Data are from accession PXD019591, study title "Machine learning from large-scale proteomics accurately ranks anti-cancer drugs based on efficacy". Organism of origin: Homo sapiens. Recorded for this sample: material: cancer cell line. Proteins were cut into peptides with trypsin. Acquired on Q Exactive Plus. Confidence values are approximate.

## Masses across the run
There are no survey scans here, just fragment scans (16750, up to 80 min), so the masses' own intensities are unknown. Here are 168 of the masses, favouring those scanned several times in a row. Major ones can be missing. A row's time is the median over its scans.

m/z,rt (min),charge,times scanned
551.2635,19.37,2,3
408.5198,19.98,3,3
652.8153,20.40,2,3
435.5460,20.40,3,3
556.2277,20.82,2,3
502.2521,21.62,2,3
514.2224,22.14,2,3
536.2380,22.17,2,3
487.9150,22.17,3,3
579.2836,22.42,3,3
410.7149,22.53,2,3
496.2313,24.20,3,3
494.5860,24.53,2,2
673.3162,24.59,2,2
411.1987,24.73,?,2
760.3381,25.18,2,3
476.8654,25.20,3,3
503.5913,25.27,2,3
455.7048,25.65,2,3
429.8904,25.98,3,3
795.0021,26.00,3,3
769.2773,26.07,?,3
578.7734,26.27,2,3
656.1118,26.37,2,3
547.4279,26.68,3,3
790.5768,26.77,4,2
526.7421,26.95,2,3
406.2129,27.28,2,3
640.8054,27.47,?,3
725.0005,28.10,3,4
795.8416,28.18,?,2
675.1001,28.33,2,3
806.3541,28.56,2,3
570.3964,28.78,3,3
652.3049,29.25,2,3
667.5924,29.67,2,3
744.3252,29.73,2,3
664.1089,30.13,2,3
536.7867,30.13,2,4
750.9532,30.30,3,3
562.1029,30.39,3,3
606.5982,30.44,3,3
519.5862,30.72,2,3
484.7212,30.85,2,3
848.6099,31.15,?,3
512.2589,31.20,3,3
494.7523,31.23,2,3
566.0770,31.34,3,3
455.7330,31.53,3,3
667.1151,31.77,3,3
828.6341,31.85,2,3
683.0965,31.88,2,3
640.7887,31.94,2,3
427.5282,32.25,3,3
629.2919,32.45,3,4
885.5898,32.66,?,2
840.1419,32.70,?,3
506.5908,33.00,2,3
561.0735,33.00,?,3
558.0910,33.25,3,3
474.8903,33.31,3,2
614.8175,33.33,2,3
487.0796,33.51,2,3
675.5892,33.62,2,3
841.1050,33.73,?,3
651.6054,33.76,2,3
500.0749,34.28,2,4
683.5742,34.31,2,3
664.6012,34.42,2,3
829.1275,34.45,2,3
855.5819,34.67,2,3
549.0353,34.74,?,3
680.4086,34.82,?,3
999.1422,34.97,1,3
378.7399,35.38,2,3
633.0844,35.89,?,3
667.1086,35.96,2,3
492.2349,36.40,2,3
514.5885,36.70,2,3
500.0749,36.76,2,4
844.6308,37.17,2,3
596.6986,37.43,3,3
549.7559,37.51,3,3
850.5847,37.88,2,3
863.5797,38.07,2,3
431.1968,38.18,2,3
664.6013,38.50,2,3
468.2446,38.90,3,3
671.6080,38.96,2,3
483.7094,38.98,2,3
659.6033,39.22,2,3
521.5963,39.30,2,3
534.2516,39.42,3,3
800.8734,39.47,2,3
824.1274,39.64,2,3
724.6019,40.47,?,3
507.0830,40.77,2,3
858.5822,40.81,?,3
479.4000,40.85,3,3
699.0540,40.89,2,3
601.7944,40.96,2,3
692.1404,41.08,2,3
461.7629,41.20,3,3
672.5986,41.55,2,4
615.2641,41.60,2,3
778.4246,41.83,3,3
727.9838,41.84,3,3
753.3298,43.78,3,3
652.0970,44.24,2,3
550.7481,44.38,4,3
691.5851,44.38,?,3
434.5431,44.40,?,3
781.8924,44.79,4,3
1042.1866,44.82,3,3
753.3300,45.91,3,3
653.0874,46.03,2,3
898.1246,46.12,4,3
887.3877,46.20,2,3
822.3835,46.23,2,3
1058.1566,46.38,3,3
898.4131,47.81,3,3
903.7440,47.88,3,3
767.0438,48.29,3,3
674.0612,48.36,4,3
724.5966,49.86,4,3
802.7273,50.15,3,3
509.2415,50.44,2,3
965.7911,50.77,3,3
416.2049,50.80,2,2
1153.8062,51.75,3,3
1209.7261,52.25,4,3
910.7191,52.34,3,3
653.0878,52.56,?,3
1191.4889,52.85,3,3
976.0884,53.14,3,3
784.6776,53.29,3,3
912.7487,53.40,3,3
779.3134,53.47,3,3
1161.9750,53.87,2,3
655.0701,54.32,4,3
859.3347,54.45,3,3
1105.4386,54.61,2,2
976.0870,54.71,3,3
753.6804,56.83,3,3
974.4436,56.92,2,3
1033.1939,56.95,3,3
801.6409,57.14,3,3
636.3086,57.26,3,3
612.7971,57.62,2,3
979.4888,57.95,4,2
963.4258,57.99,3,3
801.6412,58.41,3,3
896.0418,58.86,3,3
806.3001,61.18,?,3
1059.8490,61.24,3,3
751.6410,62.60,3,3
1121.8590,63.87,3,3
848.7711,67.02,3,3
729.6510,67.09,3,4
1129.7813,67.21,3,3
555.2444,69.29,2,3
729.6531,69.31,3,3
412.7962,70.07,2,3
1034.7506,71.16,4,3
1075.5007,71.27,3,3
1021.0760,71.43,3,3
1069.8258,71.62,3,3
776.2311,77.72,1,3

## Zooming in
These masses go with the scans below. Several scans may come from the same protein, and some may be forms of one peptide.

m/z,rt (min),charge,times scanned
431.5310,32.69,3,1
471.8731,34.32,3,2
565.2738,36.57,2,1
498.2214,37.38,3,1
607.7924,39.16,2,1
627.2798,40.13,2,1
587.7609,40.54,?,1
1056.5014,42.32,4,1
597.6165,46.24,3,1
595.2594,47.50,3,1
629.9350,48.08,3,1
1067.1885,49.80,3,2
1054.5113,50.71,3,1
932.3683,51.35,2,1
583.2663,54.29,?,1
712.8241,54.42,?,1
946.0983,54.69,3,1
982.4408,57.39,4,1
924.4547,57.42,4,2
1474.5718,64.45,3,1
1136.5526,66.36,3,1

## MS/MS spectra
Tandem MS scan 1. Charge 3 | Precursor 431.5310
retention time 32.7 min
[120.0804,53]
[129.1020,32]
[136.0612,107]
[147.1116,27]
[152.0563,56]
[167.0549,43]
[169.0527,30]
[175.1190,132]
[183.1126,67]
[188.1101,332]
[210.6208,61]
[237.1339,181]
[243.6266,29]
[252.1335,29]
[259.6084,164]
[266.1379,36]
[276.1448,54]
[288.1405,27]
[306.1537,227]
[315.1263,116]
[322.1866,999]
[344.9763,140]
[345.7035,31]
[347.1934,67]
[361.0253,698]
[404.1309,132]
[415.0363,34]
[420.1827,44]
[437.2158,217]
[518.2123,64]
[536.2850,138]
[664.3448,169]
Call: VHS(+79.97)PQQVDFR [0.99]
Peak identities: 120.0804 -> immonium F, 175.1190 -> y1, 237.1339 -> b2, 266.1379 -> b5-H3PO4++, 306.1537 -> b3-H3PO4, 315.1263 -> b5++, 322.1866 -> y2, 404.1309 -> b3, 420.1827 -> y3-NH3, 437.2158 -> y3, 536.2850 -> y4, 664.3448 -> y5

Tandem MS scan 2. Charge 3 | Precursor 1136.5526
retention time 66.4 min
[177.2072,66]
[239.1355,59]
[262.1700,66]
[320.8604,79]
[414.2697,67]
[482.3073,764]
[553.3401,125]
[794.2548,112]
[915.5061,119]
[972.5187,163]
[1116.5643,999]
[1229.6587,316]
Call: GPS(+79.97)PRPPATAYDAPASAFGSSLLGSGGSAFAPPLR [0.35]; alternatively GPSPRPPATAYDAPASAFGS(+79.97)SLLGSGGSAFAPPLR [0.05]; alternatively GPSPRPPATAYDAPAS(+79.97)AFGSSLLGSGGSAFAPPLR [0.05]; alternatively GPSPRPPATAYDAPASAFGSS(+79.97)LLGSGGSAFAPPLR [0.05]; alternatively anything else [0.50]
Peak identities (top candidate): 239.1355 -> b5-H3PO4++, 482.3073 -> y4, 553.3401 -> y5, 915.5061 -> y9, 972.5187 -> y10, 1116.5643 -> y12, 1229.6587 -> y13

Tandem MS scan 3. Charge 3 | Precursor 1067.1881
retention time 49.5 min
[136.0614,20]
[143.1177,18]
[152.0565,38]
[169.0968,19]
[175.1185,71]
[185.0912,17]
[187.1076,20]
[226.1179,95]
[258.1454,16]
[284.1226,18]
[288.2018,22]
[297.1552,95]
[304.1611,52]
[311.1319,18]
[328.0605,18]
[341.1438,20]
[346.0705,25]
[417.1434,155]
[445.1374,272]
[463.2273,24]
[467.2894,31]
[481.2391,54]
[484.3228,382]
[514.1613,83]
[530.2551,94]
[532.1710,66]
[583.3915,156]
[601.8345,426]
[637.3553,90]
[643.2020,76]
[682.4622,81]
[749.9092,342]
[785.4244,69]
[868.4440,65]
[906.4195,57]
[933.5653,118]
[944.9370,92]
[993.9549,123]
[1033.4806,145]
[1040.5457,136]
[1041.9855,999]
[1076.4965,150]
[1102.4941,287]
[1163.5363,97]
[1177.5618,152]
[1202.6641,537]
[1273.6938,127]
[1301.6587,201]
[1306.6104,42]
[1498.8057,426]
Call: VASGPSPGEGIS(+79.97)PQSAQAPQAPGDNHVVPVLR [0.50]; alternatively VASGPS(+79.97)PGEGISPQSAQAPQAPGDNHVVPVLR [0.20]; alternatively VASGPSPGEGISPQS(+79.97)AQAPQAPGDNHVVPVLR [0.20]
Peak identities (top candidate): 143.1177 -> a2, 169.0968 -> internal-AP, 175.1185 -> y1, 185.0912 -> internal-PS, 226.1179 -> internal-PQ, 258.1454 -> b3, 284.1226 -> internal-PGE, 288.2018 -> y2, 297.1552 -> b4-H2O, 341.1438 -> internal-PGEG, 467.2894 -> y8++, 481.2391 -> b6-H2O, 484.3228 -> y4, 583.3915 -> y5, 601.8345 -> y11++, 637.3553 -> y12++, 682.4622 -> y6, 749.9092 -> y14++, 785.4244 -> y15++, 933.5653 -> y8, 1202.6641 -> y11, 1273.6938 -> y12, 1498.8057 -> y14

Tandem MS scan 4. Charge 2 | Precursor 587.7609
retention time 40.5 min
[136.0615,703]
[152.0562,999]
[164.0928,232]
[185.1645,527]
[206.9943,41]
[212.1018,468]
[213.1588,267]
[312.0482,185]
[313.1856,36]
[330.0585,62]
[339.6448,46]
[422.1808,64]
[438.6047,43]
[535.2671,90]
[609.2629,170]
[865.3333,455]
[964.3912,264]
Call: LVVSS(+79.97)PTS(+79.97)PK [0.60]; alternatively LVVS(+79.97)SPTS(+79.97)PK [0.20]; alternatively anything else [0.20]
Peak identities (top candidate): 185.1645 -> a2, 213.1588 -> b2, 313.1856 -> y3-H3PO4, 339.6448 -> y6-H3PO4++, 609.2629 -> y5

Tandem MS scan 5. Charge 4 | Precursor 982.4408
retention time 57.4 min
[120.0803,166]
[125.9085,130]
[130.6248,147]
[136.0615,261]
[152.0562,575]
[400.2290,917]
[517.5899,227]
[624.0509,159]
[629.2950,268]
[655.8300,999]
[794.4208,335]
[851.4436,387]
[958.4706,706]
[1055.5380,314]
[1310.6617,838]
Call: AAFGT(+79.97)QAPDPGSTES(+79.97)LQEKPMEIAPSAGFGGSLHPGAR [0.20]; alternatively AAFGT(+79.97)QAPDPGS(+79.97)TESLQEKPMEIAPSAGFGGSLHPGAR [0.20]; alternatively AAFGT(+79.97)QAPDPGST(+79.97)ESLQEKPMEIAPSAGFGGSLHPGAR [0.10]; alternatively AAFGTQAPDPGS(+79.97)TES(+79.97)LQEKPMEIAPSAGFGGSLHPGAR [0.05]; alternatively anything else [0.45]
Peak identities (top candidate): 120.0803 -> immonium F, 400.2290 -> y4, 629.2950 -> b7-H3PO4, 655.8300 -> y14++, 794.4208 -> y8, 851.4436 -> y9, 1055.5380 -> y11, 1310.6617 -> y14

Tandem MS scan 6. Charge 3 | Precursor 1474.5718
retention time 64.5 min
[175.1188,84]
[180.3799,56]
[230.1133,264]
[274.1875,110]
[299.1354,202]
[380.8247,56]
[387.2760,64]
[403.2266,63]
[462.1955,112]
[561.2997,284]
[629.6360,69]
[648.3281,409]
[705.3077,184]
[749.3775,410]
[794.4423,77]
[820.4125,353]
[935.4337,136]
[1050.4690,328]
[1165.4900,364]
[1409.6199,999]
Call: TQS(+79.97)YPTDWSDDESNNPFSSTDANGDSNPFDDDATSGTEVR [0.25]; alternatively TQSYPTDWS(+79.97)DDESNNPFSSTDANGDSNPFDDDATSGTEVR [0.10]; alternatively TQSYPTDWSDDES(+79.97)NNPFSSTDANGDSNPFDDDATSGTEVR [0.10]; alternatively TQSYPTDWSDDESNNPFS(+79.97)STDANGDSNPFDDDATSGTEVR [0.10]; alternatively anything else [0.45]
Peak identities (top candidate): 175.1188 -> y1, 230.1133 -> b2, 274.1875 -> y2, 299.1354 -> b3-H3PO4, 403.2266 -> y3, 462.1955 -> b4-H3PO4, 561.2997 -> y5, 648.3281 -> y6, 705.3077 -> y13++, 749.3775 -> y7, 820.4125 -> y8, 935.4337 -> y9, 1050.4690 -> y10, 1165.4900 -> y11, 1409.6199 -> y13

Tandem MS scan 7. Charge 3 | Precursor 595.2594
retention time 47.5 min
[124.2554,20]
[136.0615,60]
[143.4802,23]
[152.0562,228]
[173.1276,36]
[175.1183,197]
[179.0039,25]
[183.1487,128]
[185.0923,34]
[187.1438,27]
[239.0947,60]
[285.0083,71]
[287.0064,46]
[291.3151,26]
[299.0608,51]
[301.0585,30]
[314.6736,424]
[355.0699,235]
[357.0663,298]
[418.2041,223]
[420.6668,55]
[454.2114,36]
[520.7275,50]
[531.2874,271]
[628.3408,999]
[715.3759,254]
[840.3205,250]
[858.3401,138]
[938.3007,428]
Call: (-17.03)-QPS(+79.97)PSHDGSLSPLQDR [0.60]; alternatively (-17.03)-QPSPS(+79.97)HDGSLSPLQDR [0.20]; alternatively (-17.03)-QPSPSHDGS(+79.97)LSPLQDR [0.05]
Peak identities (top candidate): 175.1183 -> y1, 185.0923 -> internal-PS, 314.6736 -> y5++, 418.2041 -> y3, 531.2874 -> y4, 628.3408 -> y5, 715.3759 -> y6, 858.3401 -> b9-H3PO4, 938.3007 -> b9-H2O

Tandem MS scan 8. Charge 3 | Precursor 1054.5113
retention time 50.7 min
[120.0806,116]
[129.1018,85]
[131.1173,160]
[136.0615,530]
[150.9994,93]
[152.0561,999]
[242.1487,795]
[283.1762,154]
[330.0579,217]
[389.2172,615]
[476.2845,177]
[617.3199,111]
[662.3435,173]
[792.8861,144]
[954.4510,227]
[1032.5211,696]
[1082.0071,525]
Call: IQFVEGPVEPGKPTS(+79.97)PEHVVYEGETVTR [0.85]; alternatively anything else [0.15]
Peak identities: 120.0806 -> immonium F, 242.1487 -> b2, 283.1762 -> internal-PGK, 389.2172 -> b3, 476.2845 -> y4, 617.3199 -> b5, 662.3435 -> y6, 792.8861 -> y14-H3PO4++, 954.4510 -> y8, 1082.0071 -> y19++

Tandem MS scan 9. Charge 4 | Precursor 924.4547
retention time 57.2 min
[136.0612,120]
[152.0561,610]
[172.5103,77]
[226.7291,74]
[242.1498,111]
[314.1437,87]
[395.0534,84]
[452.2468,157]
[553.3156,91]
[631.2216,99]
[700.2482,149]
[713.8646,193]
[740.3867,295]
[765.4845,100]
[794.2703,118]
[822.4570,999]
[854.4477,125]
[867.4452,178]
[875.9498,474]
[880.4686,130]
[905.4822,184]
Call: AHSS(+79.97)PASLQLGAVS(+79.97)PGTLTPTGVVSGPAATPTAQHLR [0.10]; alternatively AHSS(+79.97)PASLQLGAVSPGTLT(+79.97)PTGVVSGPAATPTAQHLR [0.05]; alternatively AHSS(+79.97)PAS(+79.97)LQLGAVSPGTLTPTGVVSGPAATPTAQHLR [0.05]; alternatively AHSS(+79.97)PASLQLGAVSPGTLTPTGVVSGPAAT(+79.97)PTAQHLR [0.05]; alternatively anything else [0.75]
Peak identities (top candidate): 242.1498 -> internal-LGA, 553.3156 -> y4, 631.2216 -> b6, 700.2482 -> b7-H2O, 822.4570 -> y7, 880.4686 -> y18++, 905.4822 -> y8-H2O

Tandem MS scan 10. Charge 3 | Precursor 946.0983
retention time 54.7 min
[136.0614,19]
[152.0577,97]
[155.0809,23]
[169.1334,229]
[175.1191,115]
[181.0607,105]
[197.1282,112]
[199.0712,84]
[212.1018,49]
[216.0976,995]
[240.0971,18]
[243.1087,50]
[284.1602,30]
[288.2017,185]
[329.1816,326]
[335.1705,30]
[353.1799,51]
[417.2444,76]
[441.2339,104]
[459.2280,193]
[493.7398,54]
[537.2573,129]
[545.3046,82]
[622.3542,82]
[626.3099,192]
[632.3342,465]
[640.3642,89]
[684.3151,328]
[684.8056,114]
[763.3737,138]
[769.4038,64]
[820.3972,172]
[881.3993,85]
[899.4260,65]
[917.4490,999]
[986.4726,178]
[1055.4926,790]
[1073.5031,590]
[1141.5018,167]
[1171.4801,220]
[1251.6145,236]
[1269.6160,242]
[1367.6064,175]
Call: SQLPTLEQDGGTQNPVSS(+79.97)PGMSQELR [0.99]
Peak identities: 155.0809 -> internal-PG, 169.1334 -> internal-PV-CO, 175.1191 -> y1, 197.1282 -> internal-PV, 199.0712 -> b2-NH3, 212.1018 -> internal-NP, 216.0976 -> b2, 243.1087 -> internal-QN, 284.1602 -> internal-PVS, 288.2017 -> y2, 329.1816 -> b3, 417.2444 -> y3, 441.2339 -> internal-PTLE, 459.2280 -> y8++, 493.7398 -> y9-H3PO4++, 537.2573 -> y10-H3PO4++, 545.3046 -> y4, 622.3542 -> b6-H2O, 632.3342 -> y5, 640.3642 -> b6, 684.3151 -> internal-PTLEQD, 763.3737 -> y6, 769.4038 -> b7, 820.3972 -> y7, 917.4490 -> y8, 986.4726 -> y9-H3PO4, 1073.5031 -> y10-H3PO4, 1171.4801 -> y10, 1269.6160 -> y12-H3PO4, 1367.6064 -> y12

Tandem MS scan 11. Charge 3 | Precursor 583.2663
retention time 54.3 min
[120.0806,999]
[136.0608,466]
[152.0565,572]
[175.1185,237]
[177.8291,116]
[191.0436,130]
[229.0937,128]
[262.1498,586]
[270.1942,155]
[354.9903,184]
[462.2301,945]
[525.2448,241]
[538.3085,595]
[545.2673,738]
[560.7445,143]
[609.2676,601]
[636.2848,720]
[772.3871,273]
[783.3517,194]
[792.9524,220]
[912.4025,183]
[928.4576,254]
Call: RLS(+79.97)AQFENLM(+15.99)AESR [0.99]
Peak identities: 120.0806 -> immonium F, 175.1185 -> y1, 262.1498 -> y2, 270.1942 -> b2, 462.2301 -> y4, 538.3085 -> b5-H3PO4, 545.2673 -> y5-CH4SO, 609.2676 -> y5, 636.2848 -> b5, 783.3517 -> b6, 912.4025 -> b7, 928.4576 -> b8-H3PO4

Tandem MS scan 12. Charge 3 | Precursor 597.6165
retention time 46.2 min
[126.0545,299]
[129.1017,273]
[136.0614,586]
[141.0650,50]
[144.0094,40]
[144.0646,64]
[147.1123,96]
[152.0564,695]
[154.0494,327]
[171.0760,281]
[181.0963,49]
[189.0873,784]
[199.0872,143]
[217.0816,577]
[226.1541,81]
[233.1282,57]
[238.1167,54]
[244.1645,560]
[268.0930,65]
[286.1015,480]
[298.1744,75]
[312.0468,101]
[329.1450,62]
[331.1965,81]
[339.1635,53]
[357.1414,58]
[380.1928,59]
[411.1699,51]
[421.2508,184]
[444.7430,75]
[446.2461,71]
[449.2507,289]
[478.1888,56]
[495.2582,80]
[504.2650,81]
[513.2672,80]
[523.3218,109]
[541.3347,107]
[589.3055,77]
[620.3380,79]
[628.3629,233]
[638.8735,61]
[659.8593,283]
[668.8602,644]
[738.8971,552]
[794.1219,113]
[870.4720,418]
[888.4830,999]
Call: SES(+79.97)APTLHPYSPLSPK [0.85]; alternatively SESAPT(+79.97)LHPYSPLSPK [0.10]
Peak identities (top candidate): 129.1017 -> y1-H2O, 147.1123 -> y1, 189.0873 -> a2, 217.0816 -> b2, 226.1541 -> y2-H2O, 244.1645 -> y2, 286.1015 -> b3-H3PO4, 298.1744 -> internal-SPL, 331.1965 -> y3, 357.1414 -> b4-H3PO4, 444.7430 -> y8++, 449.2507 -> internal-PTLH, 504.2650 -> y9-H2O++, 513.2672 -> y9++, 523.3218 -> y5-H2O, 541.3347 -> y5, 620.3380 -> y11++, 628.3629 -> y6, 659.8593 -> y12-H2O++, 668.8602 -> y12++, 738.8971 -> y14-H3PO4++, 870.4720 -> y8-H2O, 888.4830 -> y8

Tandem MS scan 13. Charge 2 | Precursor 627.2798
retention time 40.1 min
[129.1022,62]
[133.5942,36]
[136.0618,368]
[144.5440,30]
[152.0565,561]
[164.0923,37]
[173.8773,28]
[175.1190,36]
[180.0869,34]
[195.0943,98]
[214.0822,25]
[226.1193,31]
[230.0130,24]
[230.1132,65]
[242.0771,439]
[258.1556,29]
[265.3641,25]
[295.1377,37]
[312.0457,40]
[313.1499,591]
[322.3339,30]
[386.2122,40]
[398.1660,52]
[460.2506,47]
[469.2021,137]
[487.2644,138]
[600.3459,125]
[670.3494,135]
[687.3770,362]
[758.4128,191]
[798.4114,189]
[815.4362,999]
Call: DS(+79.97)GVGASLTRPN [0.99]
Peak identities: 230.1132 -> y2, 242.0771 -> b3-H3PO4, 258.1556 -> internal-TR, 386.2122 -> y3, 398.1660 -> b5-H3PO4, 469.2021 -> b6-H3PO4, 487.2644 -> y4, 600.3459 -> y5, 670.3494 -> y6-NH3, 687.3770 -> y6, 758.4128 -> y7, 798.4114 -> y8-NH3, 815.4362 -> y8

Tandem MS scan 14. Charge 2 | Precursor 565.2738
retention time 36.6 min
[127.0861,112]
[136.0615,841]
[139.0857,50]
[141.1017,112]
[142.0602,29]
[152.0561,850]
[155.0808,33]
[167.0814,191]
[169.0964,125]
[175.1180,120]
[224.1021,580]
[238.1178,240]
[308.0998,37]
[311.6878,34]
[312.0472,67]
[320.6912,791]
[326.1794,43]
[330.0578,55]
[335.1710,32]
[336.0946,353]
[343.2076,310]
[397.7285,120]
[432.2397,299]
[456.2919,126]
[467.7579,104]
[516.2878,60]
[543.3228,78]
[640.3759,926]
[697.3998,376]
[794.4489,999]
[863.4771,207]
Call: PAS(+79.97)PGPSLPAR [0.99]
Peak identities: 127.0861 -> internal-PG-CO, 141.1017 -> a2, 155.0808 -> internal-PG, 169.0964 -> b2, 175.1180 -> y1, 238.1178 -> b3-H3PO4, 308.0998 -> a3, 311.6878 -> y6-H2O++, 320.6912 -> y6++, 326.1794 -> y3-NH3, 335.1710 -> b4-H3PO4, 336.0946 -> b3, 343.2076 -> y3, 397.7285 -> y8++, 432.2397 -> y9-H3PO4++, 456.2919 -> y4, 467.7579 -> y10-H3PO4++, 516.2878 -> precursor-H3PO4++, 543.3228 -> y5, 640.3759 -> y6, 697.3998 -> y7, 794.4489 -> y8, 863.4771 -> y9-H3PO4

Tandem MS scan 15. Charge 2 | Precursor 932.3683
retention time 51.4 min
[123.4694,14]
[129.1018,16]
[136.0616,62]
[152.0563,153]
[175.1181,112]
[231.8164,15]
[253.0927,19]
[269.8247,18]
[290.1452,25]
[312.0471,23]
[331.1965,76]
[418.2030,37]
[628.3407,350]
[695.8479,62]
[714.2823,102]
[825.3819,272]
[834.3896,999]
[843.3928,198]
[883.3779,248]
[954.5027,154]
Call: (-17.03)-QPS(+79.97)PSHDGSLS(+79.97)PLQDR [0.75]; alternatively (-17.03)-QPS(+79.97)PSHDGS(+79.97)LSPLQDR [0.10]; alternatively (-17.03)-QPSPS(+79.97)HDGSLS(+79.97)PLQDR [0.05]
Peak identities (top candidate): 175.1181 -> y1, 290.1452 -> y2, 418.2030 -> y3, 628.3407 -> y5, 695.8479 -> y13-H3PO4++, 714.2823 -> b7-H3PO4, 883.3779 -> precursor-H3PO4++, 954.5027 -> y9-H3PO4

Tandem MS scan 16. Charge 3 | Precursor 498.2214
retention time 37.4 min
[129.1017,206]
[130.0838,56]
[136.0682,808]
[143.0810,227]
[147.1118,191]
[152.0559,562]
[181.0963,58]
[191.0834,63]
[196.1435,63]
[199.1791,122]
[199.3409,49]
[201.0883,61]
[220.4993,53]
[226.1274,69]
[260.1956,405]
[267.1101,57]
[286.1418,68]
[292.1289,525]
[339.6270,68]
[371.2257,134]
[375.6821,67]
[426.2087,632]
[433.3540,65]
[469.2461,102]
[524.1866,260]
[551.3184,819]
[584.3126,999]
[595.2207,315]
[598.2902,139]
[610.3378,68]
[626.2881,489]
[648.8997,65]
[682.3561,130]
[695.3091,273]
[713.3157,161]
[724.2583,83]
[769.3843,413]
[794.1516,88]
Call: S(+79.97)RAEAESMYQIK [0.99]
Peak identities: 129.1017 -> y1-H2O, 130.0838 -> y1-NH3, 147.1118 -> y1, 226.1274 -> b2-H3PO4, 260.1956 -> y2, 292.1289 -> internal-YQ, 371.2257 -> y3-NH3, 426.2087 -> b4-H3PO4, 524.1866 -> b4, 551.3184 -> y4, 595.2207 -> b5, 626.2881 -> b6-H3PO4, 682.3561 -> y5, 713.3157 -> b7-H3PO4, 724.2583 -> b6, 769.3843 -> y6

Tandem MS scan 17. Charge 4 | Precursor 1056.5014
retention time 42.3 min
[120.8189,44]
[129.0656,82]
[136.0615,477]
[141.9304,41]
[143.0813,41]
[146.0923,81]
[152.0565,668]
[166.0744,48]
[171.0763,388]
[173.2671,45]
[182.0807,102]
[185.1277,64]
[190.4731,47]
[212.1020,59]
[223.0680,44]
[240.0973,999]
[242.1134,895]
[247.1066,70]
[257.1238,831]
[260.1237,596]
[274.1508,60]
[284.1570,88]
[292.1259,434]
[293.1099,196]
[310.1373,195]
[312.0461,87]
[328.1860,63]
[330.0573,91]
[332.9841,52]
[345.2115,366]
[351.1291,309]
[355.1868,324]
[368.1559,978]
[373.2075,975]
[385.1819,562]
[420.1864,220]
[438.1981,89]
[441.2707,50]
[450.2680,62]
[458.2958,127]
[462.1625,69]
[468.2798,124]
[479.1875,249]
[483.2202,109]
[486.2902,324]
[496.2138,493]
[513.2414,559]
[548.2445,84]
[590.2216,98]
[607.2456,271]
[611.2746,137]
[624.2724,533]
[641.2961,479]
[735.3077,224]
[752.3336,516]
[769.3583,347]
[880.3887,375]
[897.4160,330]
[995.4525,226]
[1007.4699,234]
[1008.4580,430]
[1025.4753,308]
Call: no confident match

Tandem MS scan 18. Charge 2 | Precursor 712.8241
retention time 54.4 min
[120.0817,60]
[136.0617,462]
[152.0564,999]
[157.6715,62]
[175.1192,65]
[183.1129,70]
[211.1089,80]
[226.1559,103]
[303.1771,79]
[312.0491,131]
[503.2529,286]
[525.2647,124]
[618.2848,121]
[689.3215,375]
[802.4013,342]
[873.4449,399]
Call: AS(+79.97)LEAAIADAEQR [0.99]
Peak identities: 175.1192 -> y1, 303.1771 -> y2, 503.2529 -> y4, 525.2647 -> b6-H3PO4, 618.2848 -> y5, 689.3215 -> y6, 802.4013 -> y7, 873.4449 -> y8

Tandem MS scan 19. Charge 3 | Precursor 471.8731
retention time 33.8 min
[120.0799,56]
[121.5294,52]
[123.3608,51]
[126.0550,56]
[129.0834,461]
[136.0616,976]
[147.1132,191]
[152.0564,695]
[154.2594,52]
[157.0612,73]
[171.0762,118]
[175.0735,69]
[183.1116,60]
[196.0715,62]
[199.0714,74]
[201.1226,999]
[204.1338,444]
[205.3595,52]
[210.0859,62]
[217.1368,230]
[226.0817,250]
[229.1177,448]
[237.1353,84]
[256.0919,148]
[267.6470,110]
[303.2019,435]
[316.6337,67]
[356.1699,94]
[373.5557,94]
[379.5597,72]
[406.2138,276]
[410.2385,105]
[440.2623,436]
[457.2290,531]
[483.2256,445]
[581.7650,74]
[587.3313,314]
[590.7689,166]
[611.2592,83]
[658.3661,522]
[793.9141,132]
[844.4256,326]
Call: VESSS(+79.97)GEAFHVGK [0.80]; alternatively VES(+79.97)SSGEAFHVGK [0.10]; alternatively VESS(+79.97)SGEAFHVGK [0.05]
Peak identities (top candidate): 120.0799 -> immonium F, 147.1132 -> y1, 201.1226 -> a2, 204.1338 -> y2, 229.1177 -> b2, 237.1353 -> internal-HV, 303.2019 -> y3, 356.1699 -> internal-AFH, 440.2623 -> y4, 457.2290 -> y9-H3PO4++, 587.3313 -> y5, 658.3661 -> y6, 844.4256 -> y8

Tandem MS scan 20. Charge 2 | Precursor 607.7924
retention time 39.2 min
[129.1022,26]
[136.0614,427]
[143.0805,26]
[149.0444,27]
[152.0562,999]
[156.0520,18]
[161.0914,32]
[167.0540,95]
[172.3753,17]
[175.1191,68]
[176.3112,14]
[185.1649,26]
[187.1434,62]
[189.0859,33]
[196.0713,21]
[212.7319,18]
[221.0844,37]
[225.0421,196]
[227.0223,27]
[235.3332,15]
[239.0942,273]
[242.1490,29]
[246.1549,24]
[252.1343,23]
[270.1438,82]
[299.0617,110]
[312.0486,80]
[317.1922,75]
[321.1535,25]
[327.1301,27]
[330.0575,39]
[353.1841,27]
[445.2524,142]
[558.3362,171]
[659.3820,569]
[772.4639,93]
Call: TSS(+79.97)SITLQAAR [0.65]; alternatively TSSS(+79.97)ITLQAAR [0.25]
Peak identities (top candidate): 161.0914 -> a2, 175.1191 -> y1, 189.0859 -> b2, 246.1549 -> y2, 317.1922 -> y3, 445.2524 -> y4, 558.3362 -> y5, 659.3820 -> y6, 772.4639 -> y7

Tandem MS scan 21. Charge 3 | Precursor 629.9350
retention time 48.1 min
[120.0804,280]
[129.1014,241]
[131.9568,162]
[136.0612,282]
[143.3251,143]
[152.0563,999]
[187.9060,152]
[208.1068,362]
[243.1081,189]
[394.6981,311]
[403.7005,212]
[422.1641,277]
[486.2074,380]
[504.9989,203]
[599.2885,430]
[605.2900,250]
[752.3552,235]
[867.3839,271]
Call: HSGGFLSS(+79.97)PADFSQENK [0.80]; alternatively HSGGFLS(+79.97)SPADFSQENK [0.10]
Peak identities (top candidate): 120.0804 -> immonium F, 129.1014 -> y1-H2O, 486.2074 -> b5, 599.2885 -> b6, 605.2900 -> y5, 752.3552 -> y6, 867.3839 -> y7

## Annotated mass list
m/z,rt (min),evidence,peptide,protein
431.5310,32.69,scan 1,VHS(+79.97)PQQVDFR,MYLK
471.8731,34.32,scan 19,VESSS(+79.97)GEAFHVGK (site uncertain),"AHSG of Bos taurus, a contaminant"
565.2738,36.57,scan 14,PAS(+79.97)PGPSLPAR,MICALL2
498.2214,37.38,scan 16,S(+79.97)RAEAESMYQIK,KRT8 (or a close relative)
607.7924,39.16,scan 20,TSS(+79.97)SITLQAAR (site uncertain),MYLK
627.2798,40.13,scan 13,DS(+79.97)GVGASLTRPN,STARD13
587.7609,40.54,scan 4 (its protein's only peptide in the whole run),LVVSS(+79.97)PTS(+79.97)PK (uncertain),"PLEKHM1, if the peptide is right (rests on one peptide)"
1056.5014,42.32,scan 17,no label,-
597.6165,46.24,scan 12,SES(+79.97)APTLHPYSPLSPK (site uncertain),PPP1R13L
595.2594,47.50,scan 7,(-17.03)-QPS(+79.97)PSHDGSLSPLQDR (site uncertain),PPP1R14A
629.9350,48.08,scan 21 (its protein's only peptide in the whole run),HSGGFLSS(+79.97)PADFSQENK (site uncertain),KDM3B (rests on one peptide)
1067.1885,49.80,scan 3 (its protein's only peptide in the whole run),VASGPSPGEGIS(+79.97)PQSAQAPQAPGDNHVVPVLR (site uncertain),MVP (rests on one peptide)
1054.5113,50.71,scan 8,IQFVEGPVEPGKPTS(+79.97)PEHVVYEGETVTR,SYNC
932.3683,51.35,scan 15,(-17.03)-QPS(+79.97)PSHDGSLS(+79.97)PLQDR (site uncertain),PPP1R14A
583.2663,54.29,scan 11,RLS(+79.97)AQFENLM(+15.99)AESR,SYNC
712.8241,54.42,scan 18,AS(+79.97)LEAAIADAEQR,KRT8 (or a close relative)
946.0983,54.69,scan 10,SQLPTLEQDGGTQNPVSS(+79.97)PGMSQELR,YAP1
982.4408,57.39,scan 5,AAFGT(+79.97)QAPDPGSTES(+79.97)LQEKPMEIAPSAGFGGSLHPGAR (only a guess),"ULK1, if the peptide is right"
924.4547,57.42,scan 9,AHSS(+79.97)PASLQLGAVS(+79.97)PGTLTPTGVVSGPAATPTAQHLR (only a guess),"YAP1, if the peptide is right"
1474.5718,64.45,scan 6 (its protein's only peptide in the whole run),TQS(+79.97)YPTDWSDDESNNPFSSTDANGDSNPFDDDATSGTEVR (only a guess),"PACSIN2, if the peptide is right (rests on one peptide)"
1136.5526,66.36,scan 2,GPS(+79.97)PRPPATAYDAPASAFGSSLLGSGGSAFAPPLR (only a guess),"PPP1R13L, if the peptide is right"

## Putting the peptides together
- Scans 1 and 20: 2 peptides of Myosin light chain kinase, smooth muscle (MYLK, Q15746). These scans cover residues 341-351 and 945-954 of its 1914 residues.
- Scans 8 and 11: 2 peptides of Syncoilin (SYNC, Q9H7C4). These scans cover residues 118-145 and 323-336 of its 482 residues.
- Scans 16 and 18: 2 peptides of Keratin, type II cytoskeletal 8 (KRT8, P05787). These scans cover residues 274-285 and 329-341 of its 483 residues.